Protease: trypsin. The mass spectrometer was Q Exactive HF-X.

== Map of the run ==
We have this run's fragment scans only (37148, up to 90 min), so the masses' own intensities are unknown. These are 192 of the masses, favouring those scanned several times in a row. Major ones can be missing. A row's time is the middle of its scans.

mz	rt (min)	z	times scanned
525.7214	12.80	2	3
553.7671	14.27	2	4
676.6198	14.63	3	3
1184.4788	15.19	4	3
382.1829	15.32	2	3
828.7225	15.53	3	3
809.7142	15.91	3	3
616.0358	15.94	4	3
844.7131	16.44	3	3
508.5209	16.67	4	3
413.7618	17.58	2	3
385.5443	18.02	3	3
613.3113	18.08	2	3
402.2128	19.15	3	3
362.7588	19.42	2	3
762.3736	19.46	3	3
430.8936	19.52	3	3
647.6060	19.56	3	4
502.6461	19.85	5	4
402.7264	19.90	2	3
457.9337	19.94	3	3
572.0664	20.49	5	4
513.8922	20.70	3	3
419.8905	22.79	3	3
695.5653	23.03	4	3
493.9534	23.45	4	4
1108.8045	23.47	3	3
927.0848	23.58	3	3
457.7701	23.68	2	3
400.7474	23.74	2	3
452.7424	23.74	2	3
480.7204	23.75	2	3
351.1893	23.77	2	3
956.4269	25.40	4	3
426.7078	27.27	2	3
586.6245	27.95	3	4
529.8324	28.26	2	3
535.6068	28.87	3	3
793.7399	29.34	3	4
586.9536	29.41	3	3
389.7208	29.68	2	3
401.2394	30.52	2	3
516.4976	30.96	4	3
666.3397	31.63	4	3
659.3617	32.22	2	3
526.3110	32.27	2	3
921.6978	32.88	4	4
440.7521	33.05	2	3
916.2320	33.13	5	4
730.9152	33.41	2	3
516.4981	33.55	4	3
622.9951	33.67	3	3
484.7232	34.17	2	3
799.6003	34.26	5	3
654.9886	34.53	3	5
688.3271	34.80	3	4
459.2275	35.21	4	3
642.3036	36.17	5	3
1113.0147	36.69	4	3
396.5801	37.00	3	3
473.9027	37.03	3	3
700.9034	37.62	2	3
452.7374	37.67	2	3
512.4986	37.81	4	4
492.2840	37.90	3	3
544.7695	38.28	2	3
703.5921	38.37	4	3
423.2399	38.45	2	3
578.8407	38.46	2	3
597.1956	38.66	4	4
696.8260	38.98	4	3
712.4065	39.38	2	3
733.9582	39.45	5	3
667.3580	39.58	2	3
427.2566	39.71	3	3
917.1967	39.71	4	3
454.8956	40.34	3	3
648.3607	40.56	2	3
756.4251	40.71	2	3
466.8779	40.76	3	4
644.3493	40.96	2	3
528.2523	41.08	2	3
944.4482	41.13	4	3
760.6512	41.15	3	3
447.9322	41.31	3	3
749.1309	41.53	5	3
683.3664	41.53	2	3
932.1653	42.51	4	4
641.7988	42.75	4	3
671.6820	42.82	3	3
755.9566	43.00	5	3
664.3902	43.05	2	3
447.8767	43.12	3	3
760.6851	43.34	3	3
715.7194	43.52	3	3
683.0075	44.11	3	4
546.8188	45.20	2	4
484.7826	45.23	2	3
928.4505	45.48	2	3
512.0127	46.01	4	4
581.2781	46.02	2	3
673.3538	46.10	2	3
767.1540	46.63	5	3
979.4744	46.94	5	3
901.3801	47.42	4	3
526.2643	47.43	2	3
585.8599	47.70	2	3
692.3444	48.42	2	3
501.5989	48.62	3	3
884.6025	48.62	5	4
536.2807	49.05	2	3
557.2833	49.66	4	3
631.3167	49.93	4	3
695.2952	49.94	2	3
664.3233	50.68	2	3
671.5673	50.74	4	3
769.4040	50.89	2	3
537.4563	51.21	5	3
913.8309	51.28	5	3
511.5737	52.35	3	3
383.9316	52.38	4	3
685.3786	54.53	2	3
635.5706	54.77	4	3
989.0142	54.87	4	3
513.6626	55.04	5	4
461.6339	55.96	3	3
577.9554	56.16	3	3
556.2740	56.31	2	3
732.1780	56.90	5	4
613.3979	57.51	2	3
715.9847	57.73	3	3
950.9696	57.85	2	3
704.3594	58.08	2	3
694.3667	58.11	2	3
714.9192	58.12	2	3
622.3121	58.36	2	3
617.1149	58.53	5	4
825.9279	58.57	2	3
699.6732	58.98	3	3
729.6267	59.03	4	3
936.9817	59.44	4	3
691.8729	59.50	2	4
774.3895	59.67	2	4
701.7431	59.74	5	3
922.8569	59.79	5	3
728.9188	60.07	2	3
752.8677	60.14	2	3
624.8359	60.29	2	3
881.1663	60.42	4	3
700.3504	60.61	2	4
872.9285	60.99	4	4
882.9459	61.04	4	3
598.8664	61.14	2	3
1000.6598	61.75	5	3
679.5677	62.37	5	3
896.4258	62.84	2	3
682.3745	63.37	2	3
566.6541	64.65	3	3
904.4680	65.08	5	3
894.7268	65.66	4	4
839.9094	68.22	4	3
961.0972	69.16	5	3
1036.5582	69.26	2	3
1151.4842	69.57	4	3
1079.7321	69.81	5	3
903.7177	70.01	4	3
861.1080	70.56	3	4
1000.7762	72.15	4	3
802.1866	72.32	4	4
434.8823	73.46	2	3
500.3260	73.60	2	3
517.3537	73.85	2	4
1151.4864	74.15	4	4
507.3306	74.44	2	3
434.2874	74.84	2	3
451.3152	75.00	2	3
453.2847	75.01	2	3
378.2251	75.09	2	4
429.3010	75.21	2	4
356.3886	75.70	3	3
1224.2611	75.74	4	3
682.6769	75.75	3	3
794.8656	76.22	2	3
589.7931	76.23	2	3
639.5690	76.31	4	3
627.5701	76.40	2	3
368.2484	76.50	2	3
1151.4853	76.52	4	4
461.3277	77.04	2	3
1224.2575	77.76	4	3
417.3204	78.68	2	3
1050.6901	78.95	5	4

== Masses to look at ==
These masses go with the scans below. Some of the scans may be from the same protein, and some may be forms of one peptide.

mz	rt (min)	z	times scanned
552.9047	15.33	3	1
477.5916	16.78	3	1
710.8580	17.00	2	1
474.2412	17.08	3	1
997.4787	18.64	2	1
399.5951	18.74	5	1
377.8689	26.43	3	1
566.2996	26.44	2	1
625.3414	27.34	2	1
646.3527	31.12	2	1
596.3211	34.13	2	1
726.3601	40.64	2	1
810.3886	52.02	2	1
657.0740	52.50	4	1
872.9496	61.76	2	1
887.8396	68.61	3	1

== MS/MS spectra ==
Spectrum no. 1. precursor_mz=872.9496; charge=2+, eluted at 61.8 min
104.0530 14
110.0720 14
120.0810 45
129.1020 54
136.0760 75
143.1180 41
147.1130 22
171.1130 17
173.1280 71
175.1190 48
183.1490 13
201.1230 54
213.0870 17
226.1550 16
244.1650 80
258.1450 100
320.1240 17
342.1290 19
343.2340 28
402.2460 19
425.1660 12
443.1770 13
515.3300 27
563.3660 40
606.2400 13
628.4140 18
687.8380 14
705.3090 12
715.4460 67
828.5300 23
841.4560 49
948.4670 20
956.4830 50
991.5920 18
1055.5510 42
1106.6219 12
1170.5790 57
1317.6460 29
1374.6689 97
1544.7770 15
What it could be:
#1 SLGIGFDVDYDFLKR, probability 0.99
Explained peaks: b3 258.1450 | y11 1374.6689 | imm(Y) 136.0760 | a2 173.1280 | y9 1170.5790 | b2 201.1230 | y7 956.4830 | y6 841.4560 | y1 175.1190 | imm(F) 120.0810 | y8 1055.5510 | internal LG-28 143.1180 | y4 563.3660 | y10 1317.6460 | internal LG 171.1130 | internal GFD 320.1240 | y13 1544.7770 | y11(2+) 687.8380

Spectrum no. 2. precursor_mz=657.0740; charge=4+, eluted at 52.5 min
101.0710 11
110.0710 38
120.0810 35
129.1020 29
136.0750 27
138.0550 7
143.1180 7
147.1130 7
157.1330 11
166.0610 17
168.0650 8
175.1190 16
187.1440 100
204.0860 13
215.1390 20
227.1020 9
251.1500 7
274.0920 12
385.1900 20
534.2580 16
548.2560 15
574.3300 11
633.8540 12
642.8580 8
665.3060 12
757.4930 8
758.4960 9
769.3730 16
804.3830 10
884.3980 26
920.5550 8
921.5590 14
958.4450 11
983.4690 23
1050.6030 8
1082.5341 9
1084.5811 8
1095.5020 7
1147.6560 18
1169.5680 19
What it could be:
#1 TILDDLRTEDHFSVVDFNHN(-nh3)VR, probability 0.20
#2 TILDDLRTEDHFSVVDFN(-nh3)HNVR, probability 0.20
The peaks do not settle the modification site.
Explained peaks, assuming the first: a2 187.1440 | imm(H) 110.0710 | imm(F) 120.0810 | y7 884.3980 | y8 983.4690 | b2 215.1390 | y6(2+) 385.1900 | y10 1169.5680 | y6 769.3730 | y1 175.1190 | y20(3+) 804.3830 | y9 1082.5341

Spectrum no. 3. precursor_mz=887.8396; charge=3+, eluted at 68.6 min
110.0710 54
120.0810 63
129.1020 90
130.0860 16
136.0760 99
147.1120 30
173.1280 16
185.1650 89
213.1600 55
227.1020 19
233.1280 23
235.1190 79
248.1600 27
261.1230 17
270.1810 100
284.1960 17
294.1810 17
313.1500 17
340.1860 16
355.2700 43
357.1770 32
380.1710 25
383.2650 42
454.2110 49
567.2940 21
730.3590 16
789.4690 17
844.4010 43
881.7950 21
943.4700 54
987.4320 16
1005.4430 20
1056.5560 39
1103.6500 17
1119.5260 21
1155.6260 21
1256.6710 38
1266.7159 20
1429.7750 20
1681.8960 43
What it could be:
#1 IVGLIQDLKPNTITVLVNYLC(cam)FK, probability 0.99
Explained peaks: b3 270.1810 | imm(Y) 136.0760 | y1-18 129.1020 | a2 185.1650 | imm(F) 120.0810 | b2 213.1600 | y7 943.4700 | y3 454.2110 | y14 1681.8960 | a4 355.2700 | y6 844.4010 | b4 383.2650 | y8 1056.5560 | y10 1256.6710 | internal IQD 357.1770 | y1 147.1120 | y9 1155.6260 | y4 567.2940 | internal GLI 284.1960 | internal PNT 313.1500 | y2 294.1810 | y5 730.3590 | y1-17 130.0860

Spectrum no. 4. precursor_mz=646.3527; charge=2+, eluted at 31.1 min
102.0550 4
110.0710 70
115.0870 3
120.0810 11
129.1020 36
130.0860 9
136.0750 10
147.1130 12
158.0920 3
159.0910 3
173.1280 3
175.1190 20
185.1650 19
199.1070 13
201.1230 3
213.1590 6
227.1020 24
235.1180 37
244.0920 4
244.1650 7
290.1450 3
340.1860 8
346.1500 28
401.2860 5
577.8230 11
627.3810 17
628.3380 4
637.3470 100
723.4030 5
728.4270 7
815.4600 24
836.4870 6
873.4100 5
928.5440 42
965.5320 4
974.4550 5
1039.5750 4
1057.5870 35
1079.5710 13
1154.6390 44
What it could be:
#1 HPELSTPELLR, probability 0.99
Explained peaks: precursor-18(2+) 637.3470 | imm(H) 110.0710 | y10 1154.6390 | y8 928.5440 | b2 235.1180 | y9 1057.5870 | b3-18 346.1500 | y7 815.4600 | internal PE 227.1020 | y1 175.1190 | y5 627.3810 | internal TP 199.1070 | y10(2+) 577.8230 | internal PEL 340.1860 | y6 728.4270 | y3 401.2860 | b8-18 873.4100 | y9-18 1039.5750 | imm(E) 102.0550 | internal LS 201.1230 | internal LS-28 173.1280 | y1-17 158.0920

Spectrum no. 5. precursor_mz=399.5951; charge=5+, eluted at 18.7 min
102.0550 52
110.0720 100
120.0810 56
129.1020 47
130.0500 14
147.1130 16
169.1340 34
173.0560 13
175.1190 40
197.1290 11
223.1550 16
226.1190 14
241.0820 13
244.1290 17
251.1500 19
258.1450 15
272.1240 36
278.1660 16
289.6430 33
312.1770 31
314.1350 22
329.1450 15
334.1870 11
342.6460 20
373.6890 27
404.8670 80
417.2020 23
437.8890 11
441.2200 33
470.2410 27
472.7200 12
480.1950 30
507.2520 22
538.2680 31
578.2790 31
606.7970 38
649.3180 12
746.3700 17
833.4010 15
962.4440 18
What it could be:
#1 DGVGQEPVHLESPAHEHR, probability 0.99
Explained peaks: imm(H) 110.0720 | y10(3+) 404.8670 | imm(E) 102.0550 | y1 175.1190 | y10(2+) 606.7970 | b3 272.1240 | internal PV-28 169.1340 | y3 441.2200 | y4(2+) 289.6430 | y2 312.1770 | y9(2+) 538.2680 | y4 578.2790 | y12(3+) 470.2410 | y6(2+) 373.6890 | y7(2+) 417.2020 | internal ESP 314.1350 | internal HL 251.1500 | y8 962.4440 | y6 746.3700 | a3 244.1290 | internal HL-28 223.1550 | y7 833.4010 | b4 329.1450 | b2 173.0560 | y5 649.3180 | y8-18(2+) 472.7200 | y11(3+) 437.8890 | internal PV 197.1290 | internal PVH 334.1870

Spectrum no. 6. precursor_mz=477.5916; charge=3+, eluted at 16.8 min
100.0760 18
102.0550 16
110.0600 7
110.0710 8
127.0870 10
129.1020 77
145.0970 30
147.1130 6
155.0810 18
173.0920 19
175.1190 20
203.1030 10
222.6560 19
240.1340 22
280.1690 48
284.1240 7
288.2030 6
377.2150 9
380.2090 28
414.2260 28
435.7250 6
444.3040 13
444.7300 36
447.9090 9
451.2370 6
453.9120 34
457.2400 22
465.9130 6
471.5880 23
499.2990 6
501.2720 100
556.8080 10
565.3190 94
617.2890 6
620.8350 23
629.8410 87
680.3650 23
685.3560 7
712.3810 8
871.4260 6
What it could be:
#1 ATEKLEAEDRLR, probability 0.99
Explained peaks: y8(2+) 501.2720 | y9(2+) 565.3190 | y10(2+) 629.8410 | y4(2+) 280.1690 | y7(2+) 444.7300 | y11(3+) 453.9120 | a2 145.0970 | y6(2+) 380.2090 | y11(2+) 680.3650 | y10-18(2+) 620.8350 | precursor-18(3+) 471.5880 | y1 175.1190 | y3(2+) 222.6560 | b2 173.0920 | b2-18 155.0810 | imm(E) 102.0550 | y3 444.3040 | y9-17(2+) 556.8080 | y9(3+) 377.2150 | b3-18 284.1240 | y7-18(2+) 435.7250 | y7-17 871.4260 | y2 288.2030

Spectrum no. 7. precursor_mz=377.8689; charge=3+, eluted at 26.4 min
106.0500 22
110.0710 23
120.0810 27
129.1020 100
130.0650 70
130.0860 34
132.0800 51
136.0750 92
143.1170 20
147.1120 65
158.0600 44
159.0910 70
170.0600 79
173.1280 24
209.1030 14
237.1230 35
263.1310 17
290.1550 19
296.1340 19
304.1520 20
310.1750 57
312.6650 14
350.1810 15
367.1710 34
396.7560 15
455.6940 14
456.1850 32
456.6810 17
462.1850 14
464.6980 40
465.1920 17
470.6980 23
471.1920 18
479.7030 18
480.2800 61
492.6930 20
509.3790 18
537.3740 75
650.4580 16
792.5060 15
What it could be:
#1 GTHAWVGLYK, probability 0.99
Explained peaks: y1-18 129.1020 | imm(Y) 136.0750 | imm(W) 159.0910 | y1 147.1120 | y4 480.2800 | y2 310.1750 | b4 367.1710 | y1-17 130.0860 | imm(H) 110.0710 | b3 296.1340

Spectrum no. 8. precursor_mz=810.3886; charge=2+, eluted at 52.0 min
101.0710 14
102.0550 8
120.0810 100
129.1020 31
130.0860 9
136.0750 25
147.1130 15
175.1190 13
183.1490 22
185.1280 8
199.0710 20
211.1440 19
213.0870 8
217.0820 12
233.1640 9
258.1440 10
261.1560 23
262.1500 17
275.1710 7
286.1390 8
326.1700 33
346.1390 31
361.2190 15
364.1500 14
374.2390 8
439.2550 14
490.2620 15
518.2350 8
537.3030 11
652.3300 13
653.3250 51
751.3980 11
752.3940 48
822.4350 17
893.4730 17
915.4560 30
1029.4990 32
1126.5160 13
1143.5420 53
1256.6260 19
What it could be:
#1 ESFLNNYVYEVSR, probability 0.99
Explained peaks: imm(F) 120.0810 | y9 1143.5420 | y5 653.3250 | y6 752.3940 | y8 1029.4990 | b3-18 346.1390 | y7 915.4560 | imm(Y) 136.0750 | b2-18 199.0710 | y10 1256.6260 | y2 262.1500 | y3 361.2190 | y4 490.2620 | b3 364.1500 | y9-17 1126.5160 | y1 175.1190 | b2 217.0820 | a1 102.0550

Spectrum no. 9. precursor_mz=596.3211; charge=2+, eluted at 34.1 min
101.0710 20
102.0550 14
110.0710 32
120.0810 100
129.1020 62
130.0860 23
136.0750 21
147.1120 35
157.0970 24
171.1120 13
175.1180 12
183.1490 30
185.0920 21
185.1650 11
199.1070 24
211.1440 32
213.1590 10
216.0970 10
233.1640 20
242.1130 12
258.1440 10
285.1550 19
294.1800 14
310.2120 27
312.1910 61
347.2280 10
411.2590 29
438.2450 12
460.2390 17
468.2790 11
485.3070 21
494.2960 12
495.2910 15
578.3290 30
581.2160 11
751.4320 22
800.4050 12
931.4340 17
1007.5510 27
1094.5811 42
What it could be:
#1 PSGAQSGIFSIK, probability 0.99
Explained peaks: imm(F) 120.0810 | y1-18 129.1020 | y11 1094.5811 | y1 147.1120 | y10 1007.5510 | a2 157.0970 | y1-17 130.0860 | y7 751.4320 | b2 185.0920 | imm(Q) 101.0710 | b3 242.1130 | y4 494.2960 | internal SGA 216.0970 | internal SGI 258.1440 | y3 347.2280

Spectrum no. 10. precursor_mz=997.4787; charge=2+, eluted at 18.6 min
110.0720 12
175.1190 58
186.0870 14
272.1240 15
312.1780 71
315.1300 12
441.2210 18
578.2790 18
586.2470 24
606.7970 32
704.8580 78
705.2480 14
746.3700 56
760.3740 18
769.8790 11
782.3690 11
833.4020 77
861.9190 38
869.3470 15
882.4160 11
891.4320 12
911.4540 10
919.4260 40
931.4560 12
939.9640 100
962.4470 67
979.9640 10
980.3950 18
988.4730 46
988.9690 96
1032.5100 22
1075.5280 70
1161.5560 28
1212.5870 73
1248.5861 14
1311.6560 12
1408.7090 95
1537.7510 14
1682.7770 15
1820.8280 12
The same neutral mass as scan 5, at another charge and at about the same time. Recurring here: that scan's y1, y2, y3, y4, y6, y7, y8 and y10(2+).
What it could be:
#1 DGVGQEPVHLESPAHEHR, probability 0.99
Explained peaks: y17(2+) 939.9640 | precursor-17(2+) 988.9690 | y12 1408.7090 | y12(2+) 704.8580 | y7 833.4020 | y10 1212.5870 | y2 312.1780 | y9 1075.5280 | y8 962.4470 | y1 175.1190 | y6 746.3700 | precursor-18(2+) 988.4730 | b9 919.4260 | y15(2+) 861.9190 | y10(2+) 606.7970 | b11 1161.5560 | b6 586.2470 | b10 1032.5100 | y13-18(2+) 760.3740 | y3 441.2210 | y4 578.2790 | b16 1682.7770 | b3 272.1240 | b12 1248.5861 | y13 1537.7510 | internal GQ 186.0870 | imm(H) 110.0720 | a9 891.4320 | y17-17(2+) 931.4560 | internal GQE 315.1300 | y11 1311.6560 | b8 782.3690 | y16(2+) 911.4540

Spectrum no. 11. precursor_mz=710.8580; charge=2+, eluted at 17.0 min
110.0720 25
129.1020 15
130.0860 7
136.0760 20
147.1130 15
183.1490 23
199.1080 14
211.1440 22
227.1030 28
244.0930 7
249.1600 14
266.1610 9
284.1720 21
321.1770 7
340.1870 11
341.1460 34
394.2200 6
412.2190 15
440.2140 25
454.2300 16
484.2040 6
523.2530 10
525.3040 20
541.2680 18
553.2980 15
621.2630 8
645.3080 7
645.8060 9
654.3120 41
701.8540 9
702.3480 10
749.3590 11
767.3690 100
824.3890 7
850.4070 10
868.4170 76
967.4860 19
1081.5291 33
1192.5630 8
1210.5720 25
What it could be:
#1 LPENVTPEEQHK, probability 0.99
Explained peaks: y6 767.3690 | y7 868.4170 | y11(2+) 654.3120 | internal PEN 341.1460 | y9 1081.5291 | internal PE 227.1030 | imm(H) 110.0720 | internal PENV 440.2140 | y10 1210.5720 | a2 183.1490 | b2 211.1440 | y2 284.1720 | a5 525.3040 | y8 967.4860 | y4 541.2680 | b4 454.2300 | b5 553.2980 | internal NVTP 412.2190 | y1 147.1130 | y1-18 129.1020 | internal TP 199.1080 | b3 340.1870 | y6-18 749.3590 | precursor-17(2+) 702.3480 | y7-18 850.4070 | y2-18 266.1610 | y11-17(2+) 645.8060 | precursor-18(2+) 701.8540 | y10-18 1192.5630 | internal PEEQH 621.2630 | y1-17 130.0860 | internal EN 244.0930 | y11-18(2+) 645.3080 | y3-18 394.2200 | internal PEEQ 484.2040

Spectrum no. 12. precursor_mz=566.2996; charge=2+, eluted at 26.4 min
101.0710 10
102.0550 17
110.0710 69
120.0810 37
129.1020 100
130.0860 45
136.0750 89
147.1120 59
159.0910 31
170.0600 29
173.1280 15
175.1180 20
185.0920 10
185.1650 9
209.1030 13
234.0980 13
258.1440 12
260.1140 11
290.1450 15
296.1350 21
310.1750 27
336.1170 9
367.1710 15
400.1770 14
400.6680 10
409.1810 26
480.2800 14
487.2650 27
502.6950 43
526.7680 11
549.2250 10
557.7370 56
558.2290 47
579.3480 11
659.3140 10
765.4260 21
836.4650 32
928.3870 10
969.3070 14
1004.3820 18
Same neutral mass as scan 7, in a different charge state and at about the same time. The peaks in common include scan 7's b3, b4, y1, y2 and y4.
What it could be:
#1 GTHAWVGLYK, probability 0.99
Explained peaks: y1-18 129.1020 | imm(Y) 136.0750 | imm(H) 110.0710 | y1 147.1120 | y1-17 130.0860 | y7 836.4650 | imm(W) 159.0910 | y2 310.1750 | y8(2+) 487.2650 | y6 765.4260 | b3 296.1350 | b4 367.1710 | y4 480.2800 | internal HA 209.1030 | y5 579.3480

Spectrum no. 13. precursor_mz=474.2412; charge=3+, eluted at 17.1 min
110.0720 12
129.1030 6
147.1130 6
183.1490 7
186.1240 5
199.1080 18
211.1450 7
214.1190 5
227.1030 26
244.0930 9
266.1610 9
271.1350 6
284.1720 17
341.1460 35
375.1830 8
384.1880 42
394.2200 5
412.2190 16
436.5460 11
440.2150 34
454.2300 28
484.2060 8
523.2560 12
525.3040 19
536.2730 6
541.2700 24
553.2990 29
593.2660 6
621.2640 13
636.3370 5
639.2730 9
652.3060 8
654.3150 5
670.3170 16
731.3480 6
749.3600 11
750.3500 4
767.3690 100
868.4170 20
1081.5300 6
Same neutral mass as scan 11, in a different charge state and at about the same time. Shared peaks include scan 11's b5, y1, y2, y4, y6, y7, y9 and y11(2+).
What it could be:
#1 LPENVTPEEQHK, probability 0.99
Explained peaks: y6 767.3690 | y6(2+) 384.1880 | internal PEN 341.1460 | internal PENV 440.2150 | b5 553.2990 | b4 454.2300 | internal PE 227.1030 | y4 541.2700 | y7 868.4170 | a5 525.3040 | internal TP 199.1080 | y2 284.1720 | y5 670.3170 | internal NVTP 412.2190 | internal PEEQH 621.2640 | imm(H) 110.0720 | y11(3+) 436.5460 | y6-18 749.3600 | y2-18 266.1610 | internal EN 244.0930 | y6-18(2+) 375.1830 | internal PEEQ 484.2060 | y5-18 652.3060 | a2 183.1490 | b2 211.1450 | y1 147.1130 | y1-18 129.1030 | b5-17 536.2730 | y9 1081.5300 | internal NV-28 186.1240 | y11(2+) 654.3150 | internal NV 214.1190 | b6-18 636.3370 | y3-18 394.2200

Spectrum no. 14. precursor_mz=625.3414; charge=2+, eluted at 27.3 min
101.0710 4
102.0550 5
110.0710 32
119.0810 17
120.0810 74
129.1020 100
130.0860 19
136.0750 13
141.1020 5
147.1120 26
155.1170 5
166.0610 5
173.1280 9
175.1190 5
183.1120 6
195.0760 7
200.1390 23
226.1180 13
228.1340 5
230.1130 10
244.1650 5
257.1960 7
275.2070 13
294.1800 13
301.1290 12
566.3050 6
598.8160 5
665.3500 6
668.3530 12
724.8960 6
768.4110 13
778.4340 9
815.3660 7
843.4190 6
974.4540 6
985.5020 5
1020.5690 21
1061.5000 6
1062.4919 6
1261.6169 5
What it could be:
#1 TQGK(cam)IEELFK, probability 0.75
Explained peaks: y1-18 129.1020 | imm(F) 120.0810 | y1 147.1120 | y8 1020.5690 | y1-17 130.0860 | y2 294.1800 | b2 230.1130 | y6 778.4340 | y9-17(2+) 566.3050 | b7 843.4190 | y5 665.3500 | imm(E) 102.0550 | imm(Q) 101.0710

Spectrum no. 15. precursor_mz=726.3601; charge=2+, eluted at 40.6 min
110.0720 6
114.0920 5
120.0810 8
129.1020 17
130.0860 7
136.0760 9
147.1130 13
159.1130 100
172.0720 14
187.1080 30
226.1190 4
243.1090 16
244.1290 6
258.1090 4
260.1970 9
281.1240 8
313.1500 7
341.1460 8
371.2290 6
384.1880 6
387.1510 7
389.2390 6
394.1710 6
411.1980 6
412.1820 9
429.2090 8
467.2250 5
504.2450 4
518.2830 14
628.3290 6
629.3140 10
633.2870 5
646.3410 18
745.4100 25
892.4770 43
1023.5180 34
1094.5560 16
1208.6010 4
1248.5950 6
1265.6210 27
What it could be:
#1 SVGNAMFVQEELK, probability 0.99
Explained peaks: a2 159.1130 | y7 892.4770 | y8 1023.5180 | b2 187.1080 | y11 1265.6210 | y6 745.4100 | y5 646.3410 | y1-18 129.1020 | internal GNA 243.1090 | y9 1094.5560 | internal GN 172.0720 | y4 518.2830 | y1 147.1130 | y5-17 629.3140 | b5-17 412.1820 | y2 260.1970 | b5 429.2090 | b4-17 341.1460 | imm(F) 120.0810 | internal QEE 387.1510 | y1-17 130.0860 | y5-18 628.3290 | y11-17 1248.5950 | y3-18 371.2290 | b3 244.1290 | b5-18 411.1980 | y3 389.2390 | internal QE 258.1090 | b3-18 226.1190 | y10 1208.6010 | internal FVQE 504.2450

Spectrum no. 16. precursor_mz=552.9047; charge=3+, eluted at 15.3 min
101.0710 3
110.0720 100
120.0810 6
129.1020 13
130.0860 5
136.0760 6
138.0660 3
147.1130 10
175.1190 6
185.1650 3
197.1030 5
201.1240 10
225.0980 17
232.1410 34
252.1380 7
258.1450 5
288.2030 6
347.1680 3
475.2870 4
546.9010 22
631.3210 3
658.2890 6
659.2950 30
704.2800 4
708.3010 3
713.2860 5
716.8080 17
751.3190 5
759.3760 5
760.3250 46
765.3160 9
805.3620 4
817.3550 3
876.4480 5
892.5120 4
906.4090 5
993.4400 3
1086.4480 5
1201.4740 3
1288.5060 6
What it could be:
#1 HSDGSYSTFGDRDGR, probability 0.99
Explained peaks: imm(H) 110.0720 | y14(2+) 760.3250 | y2 232.1410 | y12(2+) 659.2950 | precursor-18(3+) 546.9010 | y13(2+) 716.8080 | b2 225.0980 | y4(2+) 252.1380 | imm(F) 120.0810 | y6-17 658.2890 | imm(Y) 136.0760 | y1 175.1190 | y8-17 906.4090 | y14-18(2+) 751.3190 | a2 197.1030 | b13(2+) 713.2860 | b13-18(2+) 704.2800 | y7-17 805.3620 | y13-17(2+) 708.3010 | y3 347.1680 | y9-17 993.4400

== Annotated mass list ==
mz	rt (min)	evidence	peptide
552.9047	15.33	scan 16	HSDGSYSTFGDRDGR
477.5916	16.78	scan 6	ATEKLEAEDRLR
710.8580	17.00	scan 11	LPENVTPEEQHK
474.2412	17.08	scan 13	LPENVTPEEQHK
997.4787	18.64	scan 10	DGVGQEPVHLESPAHEHR
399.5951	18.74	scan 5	DGVGQEPVHLESPAHEHR
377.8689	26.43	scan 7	GTHAWVGLYK
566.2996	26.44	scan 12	GTHAWVGLYK
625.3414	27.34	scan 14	TQGK(cam)IEELFK (uncertain)
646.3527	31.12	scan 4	HPELSTPELLR
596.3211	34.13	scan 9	PSGAQSGIFSIK
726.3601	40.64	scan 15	SVGNAMFVQEELK
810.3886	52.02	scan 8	ESFLNNYVYEVSR
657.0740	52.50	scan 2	TILDDLRTEDHFSVVDFNHN(-nh3)VR (only a guess)
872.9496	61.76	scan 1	SLGIGFDVDYDFLKR
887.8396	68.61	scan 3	IVGLIQDLKPNTITVLVNYLC(cam)FK